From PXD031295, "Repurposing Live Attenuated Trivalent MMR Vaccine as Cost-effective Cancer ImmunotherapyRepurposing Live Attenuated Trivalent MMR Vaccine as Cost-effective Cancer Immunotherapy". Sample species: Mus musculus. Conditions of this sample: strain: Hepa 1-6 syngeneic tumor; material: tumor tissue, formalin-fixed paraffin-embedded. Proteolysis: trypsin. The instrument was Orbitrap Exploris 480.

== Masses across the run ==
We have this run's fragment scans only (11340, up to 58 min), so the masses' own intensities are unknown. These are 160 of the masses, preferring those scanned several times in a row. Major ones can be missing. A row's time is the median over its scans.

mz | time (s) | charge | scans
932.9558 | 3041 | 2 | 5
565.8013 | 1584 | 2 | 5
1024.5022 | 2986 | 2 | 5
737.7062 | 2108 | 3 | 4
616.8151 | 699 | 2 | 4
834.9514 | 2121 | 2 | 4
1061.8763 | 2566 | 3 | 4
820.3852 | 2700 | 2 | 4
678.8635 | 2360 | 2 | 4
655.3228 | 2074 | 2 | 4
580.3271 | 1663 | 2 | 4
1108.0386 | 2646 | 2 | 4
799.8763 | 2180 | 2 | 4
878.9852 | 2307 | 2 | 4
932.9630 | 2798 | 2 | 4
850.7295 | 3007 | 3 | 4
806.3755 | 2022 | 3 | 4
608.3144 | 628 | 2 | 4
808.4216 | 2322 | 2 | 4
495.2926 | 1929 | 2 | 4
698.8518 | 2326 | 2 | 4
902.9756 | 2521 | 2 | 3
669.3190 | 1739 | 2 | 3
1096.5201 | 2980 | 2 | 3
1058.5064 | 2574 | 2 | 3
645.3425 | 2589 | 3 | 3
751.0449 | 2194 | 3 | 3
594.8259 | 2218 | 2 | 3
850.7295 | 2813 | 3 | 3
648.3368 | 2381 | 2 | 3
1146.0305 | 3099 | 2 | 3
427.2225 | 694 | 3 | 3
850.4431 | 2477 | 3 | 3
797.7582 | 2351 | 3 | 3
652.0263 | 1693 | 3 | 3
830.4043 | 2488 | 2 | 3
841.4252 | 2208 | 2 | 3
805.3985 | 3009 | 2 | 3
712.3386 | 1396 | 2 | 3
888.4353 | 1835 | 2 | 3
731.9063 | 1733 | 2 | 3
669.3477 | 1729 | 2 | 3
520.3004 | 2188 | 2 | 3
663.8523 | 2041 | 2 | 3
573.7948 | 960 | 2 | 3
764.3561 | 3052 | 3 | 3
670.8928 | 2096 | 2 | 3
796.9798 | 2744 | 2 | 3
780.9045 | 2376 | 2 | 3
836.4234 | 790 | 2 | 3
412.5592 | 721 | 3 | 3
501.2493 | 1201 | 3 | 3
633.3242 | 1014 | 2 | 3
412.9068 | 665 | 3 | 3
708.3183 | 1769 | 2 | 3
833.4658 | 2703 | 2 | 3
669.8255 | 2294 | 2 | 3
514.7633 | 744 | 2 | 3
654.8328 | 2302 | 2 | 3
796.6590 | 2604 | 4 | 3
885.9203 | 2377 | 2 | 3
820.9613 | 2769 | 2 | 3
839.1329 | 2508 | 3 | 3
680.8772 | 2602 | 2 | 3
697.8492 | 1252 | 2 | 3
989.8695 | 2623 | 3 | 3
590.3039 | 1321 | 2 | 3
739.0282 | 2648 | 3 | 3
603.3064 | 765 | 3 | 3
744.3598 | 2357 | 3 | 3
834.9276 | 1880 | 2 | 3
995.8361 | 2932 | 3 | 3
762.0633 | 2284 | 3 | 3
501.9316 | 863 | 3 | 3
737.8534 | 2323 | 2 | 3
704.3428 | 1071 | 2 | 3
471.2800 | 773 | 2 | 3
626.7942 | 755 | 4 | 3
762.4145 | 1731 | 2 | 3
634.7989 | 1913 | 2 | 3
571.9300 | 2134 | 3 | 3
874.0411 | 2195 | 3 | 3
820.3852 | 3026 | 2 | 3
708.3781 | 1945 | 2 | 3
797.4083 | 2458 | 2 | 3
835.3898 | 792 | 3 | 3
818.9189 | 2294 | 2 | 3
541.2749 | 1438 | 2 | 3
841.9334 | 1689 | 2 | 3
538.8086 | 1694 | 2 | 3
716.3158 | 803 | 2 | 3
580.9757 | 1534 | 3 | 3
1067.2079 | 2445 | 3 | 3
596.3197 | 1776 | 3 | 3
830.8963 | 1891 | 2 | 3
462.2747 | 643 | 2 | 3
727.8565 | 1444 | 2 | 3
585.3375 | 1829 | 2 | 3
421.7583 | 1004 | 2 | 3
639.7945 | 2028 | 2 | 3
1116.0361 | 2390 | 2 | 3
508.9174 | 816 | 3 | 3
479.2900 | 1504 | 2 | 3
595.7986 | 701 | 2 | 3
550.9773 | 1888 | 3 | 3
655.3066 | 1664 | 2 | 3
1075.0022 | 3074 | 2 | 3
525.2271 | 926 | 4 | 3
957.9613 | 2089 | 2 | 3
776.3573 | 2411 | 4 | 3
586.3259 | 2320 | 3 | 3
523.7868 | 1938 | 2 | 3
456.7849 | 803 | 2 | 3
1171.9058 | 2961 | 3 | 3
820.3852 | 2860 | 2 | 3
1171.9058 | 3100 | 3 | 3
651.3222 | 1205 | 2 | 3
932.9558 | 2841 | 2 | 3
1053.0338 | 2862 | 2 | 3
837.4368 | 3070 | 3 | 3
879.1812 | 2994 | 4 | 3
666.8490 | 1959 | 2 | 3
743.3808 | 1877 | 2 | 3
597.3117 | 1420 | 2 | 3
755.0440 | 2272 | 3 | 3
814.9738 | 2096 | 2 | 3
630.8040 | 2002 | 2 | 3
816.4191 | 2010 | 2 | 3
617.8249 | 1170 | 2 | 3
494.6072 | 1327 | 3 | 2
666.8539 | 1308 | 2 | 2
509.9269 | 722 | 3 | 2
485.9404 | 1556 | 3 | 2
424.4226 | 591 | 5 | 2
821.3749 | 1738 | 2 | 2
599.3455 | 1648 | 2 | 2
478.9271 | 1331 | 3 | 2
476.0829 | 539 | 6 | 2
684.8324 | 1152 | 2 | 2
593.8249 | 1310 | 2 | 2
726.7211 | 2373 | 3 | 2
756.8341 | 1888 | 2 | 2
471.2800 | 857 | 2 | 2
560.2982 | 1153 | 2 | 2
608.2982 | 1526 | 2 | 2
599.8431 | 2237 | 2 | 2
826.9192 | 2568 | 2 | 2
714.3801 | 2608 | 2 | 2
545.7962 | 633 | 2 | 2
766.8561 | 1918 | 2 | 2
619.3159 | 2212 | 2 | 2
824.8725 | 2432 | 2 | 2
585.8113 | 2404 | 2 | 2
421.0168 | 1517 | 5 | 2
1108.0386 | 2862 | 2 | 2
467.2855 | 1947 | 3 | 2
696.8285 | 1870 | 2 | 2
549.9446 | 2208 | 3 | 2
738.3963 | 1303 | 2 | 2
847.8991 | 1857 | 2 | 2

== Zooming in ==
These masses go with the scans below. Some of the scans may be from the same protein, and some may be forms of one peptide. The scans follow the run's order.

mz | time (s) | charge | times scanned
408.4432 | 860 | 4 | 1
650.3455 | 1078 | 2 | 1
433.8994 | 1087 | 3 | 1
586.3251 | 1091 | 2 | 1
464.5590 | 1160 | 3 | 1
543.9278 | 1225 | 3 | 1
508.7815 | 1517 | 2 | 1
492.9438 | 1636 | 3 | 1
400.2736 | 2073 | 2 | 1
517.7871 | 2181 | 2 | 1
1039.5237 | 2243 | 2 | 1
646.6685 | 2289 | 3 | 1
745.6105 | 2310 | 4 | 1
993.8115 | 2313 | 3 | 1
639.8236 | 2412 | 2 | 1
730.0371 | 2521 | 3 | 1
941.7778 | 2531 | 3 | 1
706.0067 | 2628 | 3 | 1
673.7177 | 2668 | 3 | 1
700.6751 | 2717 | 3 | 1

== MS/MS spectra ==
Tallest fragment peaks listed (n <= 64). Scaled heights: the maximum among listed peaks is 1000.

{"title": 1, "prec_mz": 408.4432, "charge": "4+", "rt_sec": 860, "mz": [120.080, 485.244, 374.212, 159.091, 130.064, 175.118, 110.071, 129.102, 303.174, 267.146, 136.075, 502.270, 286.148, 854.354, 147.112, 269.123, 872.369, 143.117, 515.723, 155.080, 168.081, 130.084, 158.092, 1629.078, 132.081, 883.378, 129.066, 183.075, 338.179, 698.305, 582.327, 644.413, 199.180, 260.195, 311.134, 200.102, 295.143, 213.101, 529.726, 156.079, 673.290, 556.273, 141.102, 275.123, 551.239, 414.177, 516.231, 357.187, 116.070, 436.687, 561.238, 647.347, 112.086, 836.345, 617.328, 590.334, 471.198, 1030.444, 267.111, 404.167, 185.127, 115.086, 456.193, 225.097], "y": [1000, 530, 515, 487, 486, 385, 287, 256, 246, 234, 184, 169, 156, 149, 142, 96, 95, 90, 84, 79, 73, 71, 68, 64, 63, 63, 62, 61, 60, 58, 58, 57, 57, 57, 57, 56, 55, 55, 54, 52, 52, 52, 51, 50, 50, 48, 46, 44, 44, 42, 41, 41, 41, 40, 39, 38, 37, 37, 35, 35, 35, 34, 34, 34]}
Peaks accounted for: 175.118 [y1 +R], 303.174 [y2 +Q], 374.212 [y3 +A], 502.270 [y4 +Q], 295.143 [b2 +FF], 561.238 [b4 +EH], 698.305 [b5 +H], 872.369 [b7 +SS], 436.687 [b7++], 529.726 [b8++ +W], 158.092 [y1-NH3], 286.148 [y2-NH3], 357.187 [y3-NH3], 485.244 [y4-NH3], 556.273 [y5-NH3], 854.354 [b7-H2O], 267.146 [a2], 200.102 [internal AQ], 225.097 [internal HS], 275.123 [internal HH], 404.167 [internal EHH], 414.177 [internal FEH], 110.071 [H immonium], 112.086 [R-NH3 immonium], 120.080 [F immonium], 159.091 [W immonium]
Proposed sequence: FFEHHSSWAQAQR
Confidence: confident, 99%
Other contenders: none found
Source protein: C-type mannose receptor 2 (Mrc2, Q64449)

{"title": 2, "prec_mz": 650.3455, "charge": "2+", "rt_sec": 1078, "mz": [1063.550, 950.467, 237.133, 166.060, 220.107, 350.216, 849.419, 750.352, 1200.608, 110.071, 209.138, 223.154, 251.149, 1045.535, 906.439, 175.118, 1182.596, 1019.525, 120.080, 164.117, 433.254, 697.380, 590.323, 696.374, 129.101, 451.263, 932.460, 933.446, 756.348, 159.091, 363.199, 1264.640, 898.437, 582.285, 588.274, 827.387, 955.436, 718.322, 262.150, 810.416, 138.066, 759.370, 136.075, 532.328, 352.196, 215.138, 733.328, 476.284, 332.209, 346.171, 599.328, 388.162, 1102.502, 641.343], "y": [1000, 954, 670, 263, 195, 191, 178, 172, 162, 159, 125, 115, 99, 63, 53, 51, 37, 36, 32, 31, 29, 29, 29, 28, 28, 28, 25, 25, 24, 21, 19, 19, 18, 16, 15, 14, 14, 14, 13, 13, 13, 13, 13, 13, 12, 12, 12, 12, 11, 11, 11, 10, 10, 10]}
Peaks accounted for: 175.118 [y1 +R], 262.150 [y2 +S], 363.199 [y3 +T], 476.284 [y4 +I], 590.323 [y5 +N], 750.352 [y6 +C[+57.0215]], 849.419 [y7 +V], 950.467 [y8 +T], 1063.550 [y9 +I], 1200.608 [y10 +H], 237.133 [b2 +VH], 350.216 [b3 +I], 451.263 [b4 +T], 346.171 [y3-NH3], 733.328 [y6-NH3], 932.460 [y8-H2O], 933.446 [y8-NH3], 1045.535 [y9-H2O], 1182.596 [y10-H2O], 332.209 [b3-H2O], 433.254 [b4-H2O], 209.138 [a2], 215.138 [internal IT], 223.154 [internal HI-CO], 251.149 [internal HI], 352.196 [internal HIT], 388.162 [internal C[+57.0215]NI], 110.071 [H immonium]
Proposed sequence: VHITVC[+57.0215]NITSR
Confidence: confident, 99%
Other contenders: none found
Source protein: Eosinophil cationic protein 1 (Ear1, P97426) (or a close relative)

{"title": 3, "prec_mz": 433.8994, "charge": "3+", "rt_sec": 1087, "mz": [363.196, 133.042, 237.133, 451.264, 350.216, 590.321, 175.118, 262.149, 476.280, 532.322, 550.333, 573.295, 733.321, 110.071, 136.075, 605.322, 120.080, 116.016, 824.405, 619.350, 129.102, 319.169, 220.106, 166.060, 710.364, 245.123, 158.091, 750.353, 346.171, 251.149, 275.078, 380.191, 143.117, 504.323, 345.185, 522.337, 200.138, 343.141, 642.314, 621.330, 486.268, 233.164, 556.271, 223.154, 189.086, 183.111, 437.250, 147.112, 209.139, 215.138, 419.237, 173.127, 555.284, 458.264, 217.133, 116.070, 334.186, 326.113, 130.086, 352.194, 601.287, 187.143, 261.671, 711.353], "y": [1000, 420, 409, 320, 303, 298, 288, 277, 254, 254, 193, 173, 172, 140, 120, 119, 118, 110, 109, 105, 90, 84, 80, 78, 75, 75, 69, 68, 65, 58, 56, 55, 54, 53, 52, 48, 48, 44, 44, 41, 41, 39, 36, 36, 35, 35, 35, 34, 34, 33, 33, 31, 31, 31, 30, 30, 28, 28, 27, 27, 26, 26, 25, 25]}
The same neutral mass as scan 2, in a different charge state and at about the same time. The peaks in common include that scan's b3, b4, y1, y2, y3, y4, y5 and y6.
Peaks accounted for: 175.118 [y1 +R], 262.149 [y2 +S], 363.196 [y3 +T], 476.280 [y4 +I], 590.321 [y5 +N], 750.353 [y6 +C[+57.0215]], 237.133 [b2 +VH], 350.216 [b3 +I], 451.264 [b4 +T], 550.333 [b5 +V], 710.364 [b6 +C[+57.0215]], 824.405 [b7 +N], 158.091 [y1-NH3], 245.123 [y2-NH3], 345.185 [y3-H2O], 346.171 [y3-NH3], 573.295 [y5-NH3], 733.321 [y6-NH3], 217.133 [b4-H2O++], 532.322 [b5-H2O], 209.139 [a2], 522.337 [a5], 187.143 [internal IT-CO], 189.086 [internal TS], 215.138 [internal IT], 223.154 [internal HI-CO], 251.149 [internal HI], 275.078 [internal C[+57.0215]N], 334.186 [internal HIT-H2O], 352.194 [internal HIT], 110.071 [H immonium], 133.042 [C(cam) immonium]
Proposed sequence: VHITVC[+57.0215]NITSR
Confidence: confident, 99%
Other contenders: none found
Source protein: Eosinophil cationic protein 1 (Ear1, P97426) (or a close relative)

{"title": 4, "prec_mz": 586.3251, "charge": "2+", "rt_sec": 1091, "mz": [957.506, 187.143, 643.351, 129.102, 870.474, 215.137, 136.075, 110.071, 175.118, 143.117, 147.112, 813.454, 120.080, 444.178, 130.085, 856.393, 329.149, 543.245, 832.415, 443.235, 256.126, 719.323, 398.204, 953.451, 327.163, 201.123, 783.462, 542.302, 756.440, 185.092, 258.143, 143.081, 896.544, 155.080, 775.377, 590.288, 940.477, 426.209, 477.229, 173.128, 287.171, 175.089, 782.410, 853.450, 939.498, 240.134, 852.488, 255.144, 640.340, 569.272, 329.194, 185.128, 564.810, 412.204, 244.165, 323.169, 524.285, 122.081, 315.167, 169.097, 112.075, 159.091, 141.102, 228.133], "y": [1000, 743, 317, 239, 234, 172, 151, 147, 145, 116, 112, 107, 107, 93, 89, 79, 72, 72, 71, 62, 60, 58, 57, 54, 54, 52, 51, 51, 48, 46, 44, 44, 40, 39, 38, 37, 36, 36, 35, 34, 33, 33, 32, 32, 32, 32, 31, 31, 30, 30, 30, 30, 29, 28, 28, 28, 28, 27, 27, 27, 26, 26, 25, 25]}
Peaks accounted for: 175.118 [y1 +R], 329.194 [y3 +GP], 443.235 [y4 +N], 542.302 [y5 +V], 643.351 [y6 +T], 756.440 [y7 +I], 813.454 [y8 +G], 870.474 [y9 +G], 957.506 [y10 +S], 215.137 [b2 +TL], 255.144 [y2-NH3], 426.209 [y4-NH3], 853.450 [y9-NH3], 939.498 [y10-H2O], 940.477 [y10-NH3], 398.204 [b5-H2O], 187.143 [a2], 155.080 [internal GP], 173.128 [internal LS-CO], 201.123 [internal LS], 228.133 [internal GGI], 240.134 [internal LSG-H2O], 258.143 [internal LSG], 315.167 [internal TVN]
Proposed sequence: TLSGGITVNGPR
Confidence: confident, 99%
Other contenders: none found
Source protein: Guanylate-binding protein 1 (Gbp1, Q01514)

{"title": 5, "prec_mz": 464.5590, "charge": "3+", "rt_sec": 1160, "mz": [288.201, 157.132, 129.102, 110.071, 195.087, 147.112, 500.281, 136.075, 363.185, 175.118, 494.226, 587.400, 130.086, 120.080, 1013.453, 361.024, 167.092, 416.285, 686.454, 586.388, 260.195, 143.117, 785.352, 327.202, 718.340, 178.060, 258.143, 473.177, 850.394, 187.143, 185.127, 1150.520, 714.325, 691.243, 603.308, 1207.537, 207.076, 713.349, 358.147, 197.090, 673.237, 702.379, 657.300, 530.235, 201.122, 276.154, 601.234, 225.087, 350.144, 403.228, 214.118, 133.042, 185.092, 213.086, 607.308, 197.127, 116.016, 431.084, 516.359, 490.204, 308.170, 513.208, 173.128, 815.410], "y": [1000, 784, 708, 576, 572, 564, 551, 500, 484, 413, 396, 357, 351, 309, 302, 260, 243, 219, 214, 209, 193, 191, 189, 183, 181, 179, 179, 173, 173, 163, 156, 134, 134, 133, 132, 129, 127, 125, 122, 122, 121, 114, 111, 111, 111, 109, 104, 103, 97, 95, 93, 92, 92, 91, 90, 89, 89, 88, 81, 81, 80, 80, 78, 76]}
Peaks accounted for: 147.112 [y1 +K], 276.154 [y2 +E], 363.185 [y3 +S], 494.226 [y4 +M], 607.308 [y5 +L], 850.394 [y7 +DQ], 1013.453 [y8 +Y], 1150.520 [y9 +H], 1207.537 [y10 +G], 185.127 [b2 +AI], 657.300 [b6], 785.352 [b7 +Q], 129.102 [y1-H2O], 130.086 [y1-NH3], 258.143 [y2-H2O], 718.340 [y6-NH3], 157.132 [a2], 308.170 [internal IGH], 358.147 [internal GHY], 473.177 [internal GHYD], 110.071 [H immonium], 136.075 [Y immonium]
Proposed sequence: AIGHYDQLMSEK
Confidence: confident, 99%
Other contenders: none found
Source protein: Guanylate-binding protein 5 (Gbp5, Q8CFB4)

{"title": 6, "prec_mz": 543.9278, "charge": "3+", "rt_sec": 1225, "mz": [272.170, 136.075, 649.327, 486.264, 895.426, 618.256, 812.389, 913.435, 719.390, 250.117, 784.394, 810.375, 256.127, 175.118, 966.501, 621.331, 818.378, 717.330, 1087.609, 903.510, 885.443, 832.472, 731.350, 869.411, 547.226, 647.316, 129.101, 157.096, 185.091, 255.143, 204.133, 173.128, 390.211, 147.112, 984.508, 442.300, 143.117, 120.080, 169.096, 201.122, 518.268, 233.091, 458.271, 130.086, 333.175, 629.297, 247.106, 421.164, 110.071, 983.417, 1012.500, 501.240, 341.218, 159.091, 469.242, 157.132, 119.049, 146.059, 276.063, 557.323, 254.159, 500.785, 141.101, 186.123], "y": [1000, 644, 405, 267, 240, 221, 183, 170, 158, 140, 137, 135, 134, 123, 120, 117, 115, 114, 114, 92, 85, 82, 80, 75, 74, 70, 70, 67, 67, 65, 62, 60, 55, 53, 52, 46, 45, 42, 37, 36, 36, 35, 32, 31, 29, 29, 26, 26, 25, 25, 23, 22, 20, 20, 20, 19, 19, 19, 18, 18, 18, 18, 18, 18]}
Peaks accounted for: 175.118 [y1 +R], 272.170 [y2 +P], 547.226 [y4 +C[+57.0215]D], 618.256 [y5 +A], 717.330 [y6 +V], 818.378 [y7 +T], 486.264 [b4], 649.327 [b5 +Y], 812.389 [b6 +Y], 913.435 [b7 +T], 1012.500 [b8 +V], 254.159 [y2-H2O], 255.143 [y2-NH3], 469.242 [b4-NH3], 895.426 [b7-H2O], 458.271 [a4], 621.331 [a5], 784.394 [a6], 885.443 [a7], 984.508 [a8], 173.128 [internal SL-CO], 201.122 [internal SL], 276.063 [internal C[+57.0215]D], 136.075 [Y immonium]
Proposed sequence: RSLEYYTVAC[+57.0215]DPR
Confidence: confident, 99%
Other contenders: none found
Source protein: Eosinophil cationic protein 1 (Ear1, P97426)

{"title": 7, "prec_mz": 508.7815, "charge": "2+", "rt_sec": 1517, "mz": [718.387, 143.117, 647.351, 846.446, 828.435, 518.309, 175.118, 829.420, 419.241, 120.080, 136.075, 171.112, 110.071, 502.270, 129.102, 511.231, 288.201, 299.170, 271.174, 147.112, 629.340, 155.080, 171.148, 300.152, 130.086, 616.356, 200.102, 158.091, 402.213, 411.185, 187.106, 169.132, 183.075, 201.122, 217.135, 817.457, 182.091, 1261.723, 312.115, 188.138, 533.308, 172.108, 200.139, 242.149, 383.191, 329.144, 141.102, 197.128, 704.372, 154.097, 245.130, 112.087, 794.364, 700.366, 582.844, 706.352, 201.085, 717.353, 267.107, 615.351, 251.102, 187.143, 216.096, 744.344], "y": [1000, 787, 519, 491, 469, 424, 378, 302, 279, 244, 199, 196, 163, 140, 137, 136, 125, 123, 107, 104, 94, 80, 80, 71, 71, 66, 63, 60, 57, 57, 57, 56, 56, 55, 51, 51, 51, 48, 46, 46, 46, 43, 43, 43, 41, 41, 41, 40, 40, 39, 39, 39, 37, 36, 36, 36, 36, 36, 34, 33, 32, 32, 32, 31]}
Peaks accounted for: 175.118 [y1 +R], 288.201 [y2 +L], 419.241 [y3 +M], 518.309 [y4 +V], 647.351 [y5 +E], 718.387 [y6 +A], 846.446 [y7 +Q], 171.112 [b2 +GL], 299.170 [b3 +Q], 158.091 [y1-NH3], 402.213 [y3-NH3], 629.340 [y5-H2O], 828.435 [y7-H2O], 829.420 [y7-NH3], 143.117 [a2], 271.174 [a3], 172.108 [internal QA-CO], 183.075 [internal AE-H2O], 200.102 [internal QA], 201.085 [internal AE], 217.135 [internal ML-CO], 242.149 [internal LQ], 245.130 [internal ML], 300.152 [internal AEV], 329.144 [internal QAE], 112.087 [R-NH3 immonium]
Proposed sequence: GLQAEVMLR
Confidence: confident, 99%
Other contenders: none found
Source protein: Guanylate-binding protein 1 (Gbp1, Q01514)

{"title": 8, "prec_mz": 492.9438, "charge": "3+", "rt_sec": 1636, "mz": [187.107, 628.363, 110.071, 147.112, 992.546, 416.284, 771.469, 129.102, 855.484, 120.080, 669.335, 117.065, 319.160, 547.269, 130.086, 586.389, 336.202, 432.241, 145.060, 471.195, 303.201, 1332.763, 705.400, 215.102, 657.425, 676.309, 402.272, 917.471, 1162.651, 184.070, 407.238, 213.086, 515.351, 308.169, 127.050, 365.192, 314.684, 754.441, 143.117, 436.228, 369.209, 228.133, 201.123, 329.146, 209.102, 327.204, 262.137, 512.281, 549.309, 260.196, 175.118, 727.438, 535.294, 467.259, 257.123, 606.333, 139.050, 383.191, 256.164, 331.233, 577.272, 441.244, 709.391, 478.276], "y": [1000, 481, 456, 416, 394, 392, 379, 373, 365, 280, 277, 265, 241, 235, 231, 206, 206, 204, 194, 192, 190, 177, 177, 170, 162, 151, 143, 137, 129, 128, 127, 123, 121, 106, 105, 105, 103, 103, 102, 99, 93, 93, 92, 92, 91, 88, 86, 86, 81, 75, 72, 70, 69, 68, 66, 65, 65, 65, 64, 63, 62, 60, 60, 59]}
Peaks accounted for: 147.112 [y1 +K], 303.201 [y3 +GV], 416.284 [y4 +I], 628.363 [y6 +PD], 314.684 [y6++], 727.438 [y7 +V], 855.484 [y9 +GA], 992.546 [y10 +H], 1162.651 [y12 +GL], 1332.763 [y14 +GL], 145.060 [b2 +GS], 129.102 [y1-H2O], 130.086 [y1-NH3], 127.050 [b2-H2O], 184.070 [b3-H2O], 467.259 [b6-H2O], 117.065 [a2], 228.133 [internal GLG], 308.169 [internal GLH], 365.192 [internal GLHG], 383.191 [internal AVPD], 110.071 [H immonium]
Proposed sequence: GSGLGLHGAVPDIGVK
Confidence: confident, 99%
Other contenders: none found
Source protein: AHNAK nucleoprotein (Ahnak, E9Q616)
Probably mixed in: DVNAAIAAIK [z=2] - 215.102 [b2], 260.196 [y2], 329.146 [b3], 331.233 [y3], 402.272 [y4], 515.351 [y5], 586.389 [y6], 657.425 [y7], 771.469 [y8]

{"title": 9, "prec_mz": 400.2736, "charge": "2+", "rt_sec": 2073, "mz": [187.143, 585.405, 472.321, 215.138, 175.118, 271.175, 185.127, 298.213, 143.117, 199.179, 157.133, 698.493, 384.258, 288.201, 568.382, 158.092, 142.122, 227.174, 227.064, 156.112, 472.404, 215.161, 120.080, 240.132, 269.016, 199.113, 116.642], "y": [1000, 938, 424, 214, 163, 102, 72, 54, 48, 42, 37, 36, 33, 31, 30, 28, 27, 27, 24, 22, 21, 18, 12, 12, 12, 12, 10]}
Peaks accounted for: 175.118 [y1 +R], 288.201 [y2 +L], 472.321 [y4 +AI], 585.405 [y5 +L], 698.493 [y6 +L], 215.138 [b2 +TL], 158.092 [y1-NH3], 271.175 [y2-NH3], 384.258 [y3-NH3], 568.382 [y5-NH3], 187.143 [a2], 157.133 [internal LA-CO], 185.127 [internal LA], 199.179 [internal LL-CO], 227.174 [internal LL], 298.213 [internal LLA]
Proposed sequence: TLLAILR
Confidence: confident, 98%
Other contenders: none found
Source protein: DNA replication licensing factor MCM7 (Mcm7, Q61881) (or a close relative)

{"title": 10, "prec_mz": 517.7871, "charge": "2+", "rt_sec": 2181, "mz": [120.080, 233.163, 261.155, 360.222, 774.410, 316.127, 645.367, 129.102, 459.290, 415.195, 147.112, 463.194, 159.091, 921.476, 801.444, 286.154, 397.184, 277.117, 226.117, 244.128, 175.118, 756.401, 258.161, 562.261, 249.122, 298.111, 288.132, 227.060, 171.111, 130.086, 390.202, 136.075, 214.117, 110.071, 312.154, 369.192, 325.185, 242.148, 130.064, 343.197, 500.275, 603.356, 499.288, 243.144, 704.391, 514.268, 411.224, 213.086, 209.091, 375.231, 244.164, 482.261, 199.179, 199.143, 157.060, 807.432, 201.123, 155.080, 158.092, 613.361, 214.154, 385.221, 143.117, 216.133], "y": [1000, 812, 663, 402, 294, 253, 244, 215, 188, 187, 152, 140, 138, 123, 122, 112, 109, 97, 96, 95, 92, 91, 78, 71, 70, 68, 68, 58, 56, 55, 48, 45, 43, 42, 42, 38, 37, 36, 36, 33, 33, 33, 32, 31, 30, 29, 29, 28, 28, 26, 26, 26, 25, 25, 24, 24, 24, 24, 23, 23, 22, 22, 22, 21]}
Peaks accounted for: 147.112 [y1 +K], 360.222 [y3 +VN], 459.290 [y4 +V], 645.367 [y5 +W], 921.476 [y7 +FE], 261.155 [b2 +LF], 390.202 [b3 +E], 774.410 [b6 +WVV], 129.102 [y1-H2O], 130.086 [y1-NH3], 244.128 [y2-NH3], 343.197 [y3-NH3], 243.144 [b2-H2O], 756.401 [b6-H2O], 233.163 [a2], 199.143 [internal VV], 214.117 [internal VN], 249.122 [internal FE-CO], 277.117 [internal FE], 286.154 [internal WV], 288.132 [internal EW-CO], 316.127 [internal EW], 385.221 [internal WVV], 397.184 [internal EWV-H2O], 415.195 [internal EWV], 463.194 [internal FEW], 562.261 [internal FEWV], 120.080 [F immonium], 159.091 [W immonium]
Proposed sequence: LFEWVVNK
Confidence: confident, 99%
Other contenders: none found
Source protein: Unconventional myosin-Ig (Myo1g, Q5SUA5)

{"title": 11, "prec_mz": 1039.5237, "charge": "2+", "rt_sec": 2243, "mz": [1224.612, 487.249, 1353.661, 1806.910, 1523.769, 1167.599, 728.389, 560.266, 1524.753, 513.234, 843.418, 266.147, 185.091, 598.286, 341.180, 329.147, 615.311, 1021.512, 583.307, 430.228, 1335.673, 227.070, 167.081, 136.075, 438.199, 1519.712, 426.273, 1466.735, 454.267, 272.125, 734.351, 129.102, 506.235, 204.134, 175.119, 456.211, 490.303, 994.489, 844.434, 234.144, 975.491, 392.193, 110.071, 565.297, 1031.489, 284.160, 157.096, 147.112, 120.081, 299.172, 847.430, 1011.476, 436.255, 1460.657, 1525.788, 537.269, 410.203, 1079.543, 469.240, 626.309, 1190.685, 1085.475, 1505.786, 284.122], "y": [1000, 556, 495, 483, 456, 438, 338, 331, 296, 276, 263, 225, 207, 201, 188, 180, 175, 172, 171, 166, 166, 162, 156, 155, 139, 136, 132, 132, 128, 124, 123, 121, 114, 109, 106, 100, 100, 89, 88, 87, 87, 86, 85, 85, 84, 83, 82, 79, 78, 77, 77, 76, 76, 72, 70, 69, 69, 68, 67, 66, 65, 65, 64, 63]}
Peaks accounted for: 147.112 [y1 +K], 204.134 [y2 +G], 430.228 [y4 +PE], 487.249 [y5 +G], 615.311 [y6 +Q], 728.389 [y7 +L], 843.418 [y8 +D], 1167.599 [y11 +PNI], 1224.612 [y12 +G], 1353.661 [y13 +E], 1466.735 [y14 +L], 1523.769 [y15 +G], 1806.910 [y18 +PSV], 272.125 [b3 +GDV], 456.211 [b5 +PS], 129.102 [y1-H2O], 469.240 [y5-H2O], 598.286 [y6-NH3], 1335.673 [y13-H2O], 438.199 [b5-H2O], 537.269 [b6-H2O], 157.096 [internal VG], 167.081 [internal PS-H2O], 185.091 [internal PS], 266.147 [internal VPS-H2O], 284.122 [internal EGP], 284.160 [internal VPS], 299.172 [internal LQG], 341.180 [internal PSVG], 454.267 [internal PSVGL], 583.307 [internal PSVGLE]
Proposed sequence: GDVPSVGLEGPNIDLQGPEGK
Confidence: confident, 99%
Other contenders: none found
Source protein: AHNAK nucleoprotein (Ahnak, E9Q616)

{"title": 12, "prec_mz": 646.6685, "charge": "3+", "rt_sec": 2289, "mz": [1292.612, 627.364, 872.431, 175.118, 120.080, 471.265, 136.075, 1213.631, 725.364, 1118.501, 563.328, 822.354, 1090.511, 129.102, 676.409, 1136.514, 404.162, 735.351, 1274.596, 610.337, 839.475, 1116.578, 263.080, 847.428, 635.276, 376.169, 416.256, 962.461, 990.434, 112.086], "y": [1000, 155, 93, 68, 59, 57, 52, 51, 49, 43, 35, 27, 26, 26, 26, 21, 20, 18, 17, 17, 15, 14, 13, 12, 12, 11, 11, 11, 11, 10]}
Peaks accounted for: 175.118 [y1 +R], 416.256 [y3 +LQ], 563.328 [y4 +F], 676.409 [y5 +L], 839.475 [y6 +Y], 1116.578 [y9 +GGY], 1213.631 [y10 +P], 725.364 [b6], 112.086 [R-NH3 immonium], 120.080 [F immonium], 136.075 [Y immonium]
Proposed sequence: QGTFYKPGGYYLFLQR
Confidence: probable, 90%
Other contenders: none found
Source protein: Guanylate-binding protein 1 (Gbp1, Q01514)

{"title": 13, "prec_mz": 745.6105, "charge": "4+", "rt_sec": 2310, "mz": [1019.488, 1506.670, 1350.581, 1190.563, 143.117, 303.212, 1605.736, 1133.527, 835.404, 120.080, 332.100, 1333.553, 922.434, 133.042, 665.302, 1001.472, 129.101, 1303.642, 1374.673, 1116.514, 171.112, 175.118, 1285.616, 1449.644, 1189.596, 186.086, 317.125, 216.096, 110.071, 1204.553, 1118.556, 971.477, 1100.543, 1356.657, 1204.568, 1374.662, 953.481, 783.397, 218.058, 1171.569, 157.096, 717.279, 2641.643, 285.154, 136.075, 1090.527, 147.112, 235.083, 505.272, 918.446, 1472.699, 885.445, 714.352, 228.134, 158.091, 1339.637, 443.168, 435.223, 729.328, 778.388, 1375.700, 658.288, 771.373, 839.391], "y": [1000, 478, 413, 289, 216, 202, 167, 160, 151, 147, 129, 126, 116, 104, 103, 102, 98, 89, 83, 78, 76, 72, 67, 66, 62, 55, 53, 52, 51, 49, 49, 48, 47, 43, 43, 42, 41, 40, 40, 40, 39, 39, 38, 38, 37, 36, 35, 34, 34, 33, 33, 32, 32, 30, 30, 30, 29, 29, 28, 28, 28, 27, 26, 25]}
Peaks accounted for: 175.118 [y1 +R], 303.212 [y2 +K], 505.272 [y4 +SD], 665.302 [y5 +C[+57.0215]], 778.388 [y6 +L], 835.404 [y7 +G], 922.434 [y8 +S], 1019.488 [y9 +P], 1133.527 [y10 +N], 1350.581 [y12 +C[+57.0215]G], 1449.644 [y13 +V], 1506.670 [y14 +G], 1605.736 [y15 +V], 171.112 [b2 +GL], 285.154 [b3 +N], 1118.556 [b10], 1189.596 [b11 +A], 1303.642 [b12 +N], 1374.673 [b13 +A], 158.091 [y1-NH3], 1001.472 [y9-H2O], 1116.514 [y10-NH3], 1333.553 [y12-NH3], 953.481 [b9-H2O], 1100.543 [b10-H2O], 1285.616 [b12-H2O], 1356.657 [b13-H2O], 143.117 [a2], 129.101 [internal VG-CO], 157.096 [internal VG], 186.086 [internal AN], 216.096 [internal NT], 218.058 [internal C[+57.0215]G], 228.134 [internal LN], 317.125 [internal GVC[+57.0215]], 332.100 [internal C[+57.0215]GN], 110.071 [H immonium], 120.080 [F immonium], 133.042 [C(cam) immonium]
Proposed sequence: GLNTFLHTSFANAVGVC[+57.0215]GNPSGLC[+57.0215]SDKR
Confidence: confident, 99%
Other contenders: none found
Source protein: Eosinophil cationic protein 1 (Ear1, P97426)

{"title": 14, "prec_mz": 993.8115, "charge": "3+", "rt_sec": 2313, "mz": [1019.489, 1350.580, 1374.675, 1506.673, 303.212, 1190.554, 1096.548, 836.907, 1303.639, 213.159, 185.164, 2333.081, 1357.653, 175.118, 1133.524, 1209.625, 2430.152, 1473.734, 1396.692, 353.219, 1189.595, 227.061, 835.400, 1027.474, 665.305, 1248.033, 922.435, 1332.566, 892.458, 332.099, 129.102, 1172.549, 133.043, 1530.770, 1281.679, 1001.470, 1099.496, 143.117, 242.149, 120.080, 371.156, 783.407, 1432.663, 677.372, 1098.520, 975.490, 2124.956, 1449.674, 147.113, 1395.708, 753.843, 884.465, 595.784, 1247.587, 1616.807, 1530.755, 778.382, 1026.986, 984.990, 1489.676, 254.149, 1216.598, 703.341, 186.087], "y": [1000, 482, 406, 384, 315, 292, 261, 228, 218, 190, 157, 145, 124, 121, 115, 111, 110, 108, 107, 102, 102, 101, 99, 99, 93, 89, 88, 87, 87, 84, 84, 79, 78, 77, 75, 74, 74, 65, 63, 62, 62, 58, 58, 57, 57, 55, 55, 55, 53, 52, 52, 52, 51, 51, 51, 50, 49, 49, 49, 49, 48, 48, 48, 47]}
The same neutral mass as scan 13, at another charge and at about the same time. The peaks in common include scan 13's y6, y7, y8, y9, y10, y12, y13 and y14.
Peaks accounted for: 175.118 [y1 +R], 303.212 [y2 +K], 665.305 [y5 +C[+57.0215]SD], 778.382 [y6 +L], 835.400 [y7 +G], 922.435 [y8 +S], 1019.489 [y9 +P], 1133.524 [y10 +N], 1190.554 [y11 +G], 595.784 [y11++], 1350.580 [y12 +C[+57.0215]], 1449.674 [y13 +V], 1506.673 [y14 +G], 753.843 [y14++], 783.407 [b7], 884.465 [b8 +T], 1189.595 [b11 +SFA], 1303.639 [b12 +N], 1374.675 [b13 +A], 1473.734 [b14 +V], 1530.770 [b15 +G], 1001.470 [y9-H2O], 1172.549 [y11-H2O], 1332.566 [y12-H2O], 2430.152 [y23-NH3], 1357.653 [b13-NH3], 143.117 [a2], 186.087 [internal AN], 332.099 [internal C[+57.0215]GN], 120.080 [F immonium], 133.043 [C(cam) immonium]
Proposed sequence: GLNTFLHTSFANAVGVC[+57.0215]GNPSGLC[+57.0215]SDKR
Confidence: confident, 98%
Other contenders: none found
Source protein: Eosinophil cationic protein 1 (Ear1, P97426)

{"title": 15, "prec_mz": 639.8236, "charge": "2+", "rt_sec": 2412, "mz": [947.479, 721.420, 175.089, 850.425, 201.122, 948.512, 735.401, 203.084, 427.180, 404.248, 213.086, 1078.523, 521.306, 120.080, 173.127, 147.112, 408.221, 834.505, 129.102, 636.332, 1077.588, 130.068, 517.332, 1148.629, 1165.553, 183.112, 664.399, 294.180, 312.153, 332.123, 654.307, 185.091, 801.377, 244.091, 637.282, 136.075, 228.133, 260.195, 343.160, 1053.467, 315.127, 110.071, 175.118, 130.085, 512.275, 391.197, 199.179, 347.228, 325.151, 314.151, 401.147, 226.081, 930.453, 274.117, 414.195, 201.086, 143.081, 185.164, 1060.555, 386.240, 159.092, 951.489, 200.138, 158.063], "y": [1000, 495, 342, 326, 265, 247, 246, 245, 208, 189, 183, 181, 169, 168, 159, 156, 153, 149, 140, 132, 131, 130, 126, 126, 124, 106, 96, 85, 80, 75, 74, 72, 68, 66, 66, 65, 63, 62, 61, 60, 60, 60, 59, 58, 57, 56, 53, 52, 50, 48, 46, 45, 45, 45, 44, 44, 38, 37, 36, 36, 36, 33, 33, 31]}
Peaks accounted for: 147.112 [y1 +K], 294.180 [y2 +F], 408.221 [y3 +N], 521.306 [y4 +L], 636.332 [y5 +D], 735.401 [y6 +V], 850.425 [y7 +D], 947.479 [y8 +P], 1078.523 [y9 +M], 1165.553 [y10 +S], 201.122 [b2 +IS], 129.102 [y1-H2O], 130.085 [y1-NH3], 391.197 [y3-NH3], 930.453 [y8-NH3], 183.112 [b2-H2O], 314.151 [b3-H2O], 173.127 [a2], 185.091 [internal PD-CO], 200.138 [internal LN-CO], 213.086 [internal PD], 228.133 [internal LN], 312.153 [internal PDV], 343.160 [internal DLN], 427.180 [internal PDVD], 654.307 [internal PDVDLN], 120.080 [F immonium]
Proposed sequence: ISMPDVDLNFK
Confidence: confident, 98%
Other contenders: none found
Source protein: AHNAK nucleoprotein (Ahnak, E9Q616)
Probably mixed in: MAENLGFLGSLK [z=2] - 203.084 [b2], 260.195 [y2], 332.123 [b3], 347.228 [y3], 404.248 [y4], 517.332 [y5], 664.399 [y6], 721.420 [y7], 834.505 [y8], 1077.588 [y10], 1148.629 [y11]

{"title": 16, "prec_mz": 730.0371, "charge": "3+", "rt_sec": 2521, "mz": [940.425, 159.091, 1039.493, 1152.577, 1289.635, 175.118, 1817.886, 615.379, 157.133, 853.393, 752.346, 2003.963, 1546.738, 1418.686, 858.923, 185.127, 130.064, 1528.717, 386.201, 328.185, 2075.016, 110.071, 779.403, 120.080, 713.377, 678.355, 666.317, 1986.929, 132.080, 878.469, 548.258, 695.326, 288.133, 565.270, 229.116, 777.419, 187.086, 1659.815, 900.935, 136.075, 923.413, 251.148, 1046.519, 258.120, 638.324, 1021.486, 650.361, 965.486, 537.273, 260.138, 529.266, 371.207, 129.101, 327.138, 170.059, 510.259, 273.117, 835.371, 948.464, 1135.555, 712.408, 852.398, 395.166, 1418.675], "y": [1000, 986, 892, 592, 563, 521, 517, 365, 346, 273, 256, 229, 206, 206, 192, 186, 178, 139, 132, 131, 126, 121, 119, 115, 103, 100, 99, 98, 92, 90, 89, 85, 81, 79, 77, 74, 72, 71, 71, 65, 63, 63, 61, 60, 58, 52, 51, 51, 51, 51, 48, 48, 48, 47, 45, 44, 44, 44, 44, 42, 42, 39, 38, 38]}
Peaks accounted for: 175.118 [y1 +R], 548.258 [y4 +NQM], 695.326 [y5 +F], 752.346 [y6 +G], 853.393 [y7 +T], 940.425 [y8 +S], 1039.493 [y9 +V], 1152.577 [y10 +L], 1289.635 [y11 +H], 1418.686 [y12 +E], 1546.738 [y13 +Q], 1659.815 [y14 +I], 858.923 [y15++ +G], 1817.886 [y16 +T], 2003.963 [y17 +W], 2075.016 [y18 +A], 185.127 [b2 +LA], 371.207 [b3 +W], 1021.486 [y9-H2O], 1135.555 [y10-NH3], 1528.717 [y13-H2O], 900.935 [y16-NH3++], 1986.929 [y17-NH3], 157.133 [a2], 251.148 [internal HL], 258.120 [internal AW], 260.138 [internal WT-CO], 288.133 [internal WT], 395.166 [internal QEH], 110.071 [H immonium], 120.080 [F immonium], 159.091 [W immonium]
Proposed sequence: LAWTGIQEHLVSTGFNQMR
Confidence: confident, 99%
Other contenders: none found
Source protein: Coronin-7 (Coro7, Q9D2V7)

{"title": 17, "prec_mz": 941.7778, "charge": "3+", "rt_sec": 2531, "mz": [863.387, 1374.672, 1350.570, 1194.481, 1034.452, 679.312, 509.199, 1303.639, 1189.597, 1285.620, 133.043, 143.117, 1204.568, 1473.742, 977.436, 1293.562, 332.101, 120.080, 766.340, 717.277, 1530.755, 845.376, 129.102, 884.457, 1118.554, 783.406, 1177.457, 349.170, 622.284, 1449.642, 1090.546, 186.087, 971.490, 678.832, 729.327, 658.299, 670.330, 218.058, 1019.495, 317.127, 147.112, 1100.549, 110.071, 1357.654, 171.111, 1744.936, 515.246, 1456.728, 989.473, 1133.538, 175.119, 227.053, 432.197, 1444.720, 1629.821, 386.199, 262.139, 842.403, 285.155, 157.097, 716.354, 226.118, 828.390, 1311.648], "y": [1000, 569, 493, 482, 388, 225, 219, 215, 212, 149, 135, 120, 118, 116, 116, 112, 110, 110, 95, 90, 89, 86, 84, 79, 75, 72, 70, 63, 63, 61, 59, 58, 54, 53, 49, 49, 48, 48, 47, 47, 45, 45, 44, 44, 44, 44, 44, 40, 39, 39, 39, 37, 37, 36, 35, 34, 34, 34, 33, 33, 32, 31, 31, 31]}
Compared with scan 14, the neutral mass is about 156.10 Da lighter. The peaks in common include scan 14's b7, b8, b11, b12, b13, b14 and b15. Moved by the same mass: scan 14's y2 to 147.112 (y1 here), y5 to 509.199 (y4 here), y6 to 622.284 (y5 here), y7 to 679.312 (y6 here), y8 to 766.340 (y7 here).
Peaks accounted for: 147.112 [y1 +K], 262.139 [y2 +D], 349.170 [y3 +S], 509.199 [y4 +C[+57.0215]], 622.284 [y5 +L], 679.312 [y6 +G], 766.340 [y7 +S], 863.387 [y8 +P], 432.197 [y8++], 977.436 [y9 +N], 1034.452 [y10 +G], 1194.481 [y11 +C[+57.0215]], 1293.562 [y12 +V], 1350.570 [y13 +G], 1449.642 [y14 +V], 171.111 [b2 +GL], 285.155 [b3 +N], 386.199 [b4 +T], 783.406 [b7 +FLH], 884.457 [b8 +T], 971.490 [b9 +S], 1118.554 [b10 +F], 1189.597 [b11 +A], 1303.639 [b12 +N], 1374.672 [b13 +A], 1473.742 [b14 +V], 1530.755 [b15 +G], 1629.821 [b16 +V], 129.102 [y1-H2O], 845.376 [y8-H2O], 1177.457 [y11-NH3], 1100.549 [b10-H2O], 1285.620 [b12-H2O], 1357.654 [b13-NH3], 678.832 [b13-H2O++], 1456.728 [b14-NH3], 143.117 [a2], 157.097 [internal VG], 186.087 [internal AN], 218.058 [internal C[+57.0215]G], 317.127 [internal GVC[+57.0215]], 332.101 [internal C[+57.0215]GN], 110.071 [H immonium], 120.080 [F immonium], 133.043 [C(cam) immonium]
Proposed sequence: GLNTFLHTSFANAVGVC[+57.0215]GNPSGLC[+57.0215]SDK
Confidence: confident, 98%
Other contenders: none found
Source protein: Eosinophil cationic protein 1 (Ear1, P97426)

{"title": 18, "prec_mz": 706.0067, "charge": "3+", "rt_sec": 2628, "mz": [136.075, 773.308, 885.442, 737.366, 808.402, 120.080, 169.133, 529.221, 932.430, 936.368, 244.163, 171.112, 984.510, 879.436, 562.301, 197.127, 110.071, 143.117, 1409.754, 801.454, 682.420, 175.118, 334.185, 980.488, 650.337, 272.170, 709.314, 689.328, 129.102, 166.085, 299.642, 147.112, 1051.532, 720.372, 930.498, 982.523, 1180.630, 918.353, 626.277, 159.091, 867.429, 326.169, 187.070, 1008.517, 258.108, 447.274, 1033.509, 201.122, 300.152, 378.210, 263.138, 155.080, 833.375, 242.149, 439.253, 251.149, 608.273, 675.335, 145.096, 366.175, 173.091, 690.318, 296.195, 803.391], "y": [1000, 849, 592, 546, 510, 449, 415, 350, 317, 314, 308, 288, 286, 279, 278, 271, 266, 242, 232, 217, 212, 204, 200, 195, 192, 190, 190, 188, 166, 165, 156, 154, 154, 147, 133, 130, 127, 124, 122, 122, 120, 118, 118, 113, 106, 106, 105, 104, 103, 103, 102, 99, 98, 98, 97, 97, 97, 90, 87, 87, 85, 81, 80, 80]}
Peaks accounted for: 166.085 [y1 +F], 689.328 [y6], 885.442 [y8 +PV], 984.510 [y9 +V], 1180.630 [y11 +PV], 529.221 [b5], 626.277 [b6 +P], 773.308 [b7 +M[+15.9949]], 936.368 [b8 +Y], 867.429 [y8-H2O], 709.314 [b7-CH4SO], 918.353 [b8-H2O], 171.112 [a2], 296.195 [internal PVV], 334.185 [internal PVH], 366.175 [internal HLD], 110.071 [H immonium], 120.080 [F immonium], 136.075 [Y immonium]
Proposed sequence: TPQDSPM[+15.9949]YPVVPVHLDGTF
Confidence: probable, 90%
Other contenders: none found
Source protein: Eosinophil cationic protein 1 (Ear1, P97426) (or a close relative)

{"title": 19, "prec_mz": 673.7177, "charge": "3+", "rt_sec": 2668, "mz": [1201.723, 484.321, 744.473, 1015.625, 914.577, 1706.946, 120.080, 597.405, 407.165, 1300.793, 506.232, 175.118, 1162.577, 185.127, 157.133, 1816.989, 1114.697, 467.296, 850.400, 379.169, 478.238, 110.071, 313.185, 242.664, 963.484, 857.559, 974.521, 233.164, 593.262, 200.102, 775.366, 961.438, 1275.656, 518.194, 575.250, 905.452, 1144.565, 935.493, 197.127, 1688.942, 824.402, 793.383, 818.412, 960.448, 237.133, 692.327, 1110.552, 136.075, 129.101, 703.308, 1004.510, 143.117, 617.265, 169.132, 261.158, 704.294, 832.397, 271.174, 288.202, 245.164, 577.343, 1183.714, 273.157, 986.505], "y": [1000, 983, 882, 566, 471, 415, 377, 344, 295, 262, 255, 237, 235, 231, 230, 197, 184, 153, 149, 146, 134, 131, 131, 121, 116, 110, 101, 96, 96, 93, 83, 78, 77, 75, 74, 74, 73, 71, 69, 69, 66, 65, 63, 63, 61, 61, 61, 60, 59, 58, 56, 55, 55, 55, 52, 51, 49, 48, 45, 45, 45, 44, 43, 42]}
Peaks accounted for: 175.118 [y1 +R], 288.202 [y2 +L], 484.321 [y4 +PV], 242.664 [y4++], 597.405 [y5 +L], 744.473 [y6 +F], 857.559 [y7 +I], 914.577 [y8 +G], 1015.625 [y9 +T], 1114.697 [y10 +V], 1201.723 [y11 +S], 1300.793 [y12 +V], 1706.946 [y16], 185.127 [b2 +IA], 313.185 [b3 +Q], 818.412 [b8], 1004.510 [b10 +SV], 1162.577 [b12 +TG], 1275.656 [b13 +I], 271.174 [y2-NH3], 467.296 [y4-NH3], 1183.714 [y11-H2O], 1688.942 [y16-H2O], 1816.989 [y17-H2O], 986.505 [b10-H2O], 1144.565 [b12-H2O], 157.133 [a2], 169.132 [internal PV-CO], 197.127 [internal PV], 200.102 [internal AQ], 233.164 [internal IF-CO], 237.133 [internal HV], 261.158 [internal IF], 407.165 [internal PGDH], 506.232 [internal PGDHV], 593.262 [internal PGDHVS], 110.071 [H immonium], 120.080 [F immonium]
Proposed sequence: IAQPGDHVSVTGIFLPVLR
Confidence: confident, 99%
Other contenders: none found
Source protein: DNA replication licensing factor MCM7 (Mcm7, Q61881)

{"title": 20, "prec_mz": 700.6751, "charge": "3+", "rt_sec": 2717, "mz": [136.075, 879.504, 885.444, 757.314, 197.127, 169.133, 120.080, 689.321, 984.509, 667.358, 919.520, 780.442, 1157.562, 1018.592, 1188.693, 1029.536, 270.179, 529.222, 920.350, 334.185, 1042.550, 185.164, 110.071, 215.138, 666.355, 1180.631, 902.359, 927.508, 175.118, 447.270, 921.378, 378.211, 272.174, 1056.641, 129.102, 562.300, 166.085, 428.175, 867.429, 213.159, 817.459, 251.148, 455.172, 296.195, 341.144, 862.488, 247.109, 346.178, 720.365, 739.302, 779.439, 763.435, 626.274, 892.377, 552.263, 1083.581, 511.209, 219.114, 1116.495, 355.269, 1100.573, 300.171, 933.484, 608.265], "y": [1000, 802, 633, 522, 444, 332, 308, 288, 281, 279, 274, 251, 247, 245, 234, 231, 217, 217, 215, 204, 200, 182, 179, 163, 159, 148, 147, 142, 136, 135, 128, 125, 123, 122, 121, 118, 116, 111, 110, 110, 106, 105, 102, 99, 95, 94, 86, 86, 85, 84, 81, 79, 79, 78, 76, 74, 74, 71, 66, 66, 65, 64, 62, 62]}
Compared with scan 18, this peptide measures about 15.99 Da lighter. The peaks in common include that scan's b5, b6, y1, y6, y8, y9 and y11. Moved by the same mass: scan 18's b7 to 757.314.
Peaks accounted for: 166.085 [y1 +F], 552.263 [y5], 689.321 [y6 +H], 885.444 [y8 +PV], 984.509 [y9 +V], 1083.581 [y10 +V], 1180.631 [y11 +P], 529.222 [b5], 626.274 [b6 +P], 757.314 [b7 +M], 1116.495 [b10 +YPV], 867.429 [y8-H2O], 511.209 [b5-H2O], 608.265 [b6-H2O], 739.302 [b7-H2O], 902.359 [b8-H2O], 296.195 [internal PVV], 334.185 [internal PVH], 341.144 [internal PQD], 428.175 [internal PQDS], 447.270 [internal PVHL], 110.071 [H immonium], 120.080 [F immonium], 136.075 [Y immonium]
Proposed sequence: TPQDSPMYPVVPVHLDGTF
Confidence: confident, 99%
Other contenders: none found
Source protein: Eosinophil cationic protein 1 (Ear1, P97426) (or a close relative)

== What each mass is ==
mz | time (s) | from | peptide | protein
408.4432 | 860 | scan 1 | FFEHHSSWAQAQR | Mrc2
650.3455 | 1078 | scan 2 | VHITVC[+57.0215]NITSR | Ear1 (or a close relative)
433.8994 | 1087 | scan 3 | VHITVC[+57.0215]NITSR | Ear1 (or a close relative)
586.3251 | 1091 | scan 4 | TLSGGITVNGPR | Gbp1
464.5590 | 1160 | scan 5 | AIGHYDQLMSEK | Gbp5
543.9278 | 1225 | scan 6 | RSLEYYTVAC[+57.0215]DPR | Ear1
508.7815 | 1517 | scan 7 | GLQAEVMLR | Gbp1
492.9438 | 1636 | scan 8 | GSGLGLHGAVPDIGVK | Ahnak
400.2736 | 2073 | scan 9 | TLLAILR | Mcm7 (or a close relative)
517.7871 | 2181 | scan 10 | LFEWVVNK | Myo1g
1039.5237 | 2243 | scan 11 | GDVPSVGLEGPNIDLQGPEGK | Ahnak
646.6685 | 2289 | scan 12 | QGTFYKPGGYYLFLQR | Gbp1
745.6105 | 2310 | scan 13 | GLNTFLHTSFANAVGVC[+57.0215]GNPSGLC[+57.0215]SDKR | Ear1
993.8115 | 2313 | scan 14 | GLNTFLHTSFANAVGVC[+57.0215]GNPSGLC[+57.0215]SDKR | Ear1
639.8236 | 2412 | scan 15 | ISMPDVDLNFK | Ahnak
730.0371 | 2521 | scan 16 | LAWTGIQEHLVSTGFNQMR | Coro7
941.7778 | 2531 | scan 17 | GLNTFLHTSFANAVGVC[+57.0215]GNPSGLC[+57.0215]SDK | Ear1
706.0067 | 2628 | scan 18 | TPQDSPM[+15.9949]YPVVPVHLDGTF | Ear1 (or a close relative)
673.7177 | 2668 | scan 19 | IAQPGDHVSVTGIFLPVLR | Mcm7
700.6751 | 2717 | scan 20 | TPQDSPMYPVVPVHLDGTF | Ear1 (or a close relative)

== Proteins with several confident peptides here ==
- Scans 2, 3, 6, 13, 14, 17, 18 and 20: 5 peptides of Eosinophil cationic protein 1 (Ear1, P97426). These scans cover residues 63-90, 101-111 and 124-155 of its 155 residues. 2 of the peptides could also come from a close relative.
- Scans 4, 7 and 12: 3 peptides of Guanylate-binding protein 1 (Gbp1, Q01514). These scans cover residues 279-290, 422-437 and 452-460 of its 589 residues.
- Scans 8, 11 and 15: 3 peptides of AHNAK nucleoprotein (Ahnak, E9Q616). These scans cover residues 1893-1903, 4990-5010 and 5302-5317 of its 5656 residues.
- Scans 9 and 19: 2 peptides of DNA replication licensing factor MCM7 (Mcm7, Q61881). These scans cover residues 264-282 and 605-611 of its 719 residues. 1 of the peptides could also come from a close relative.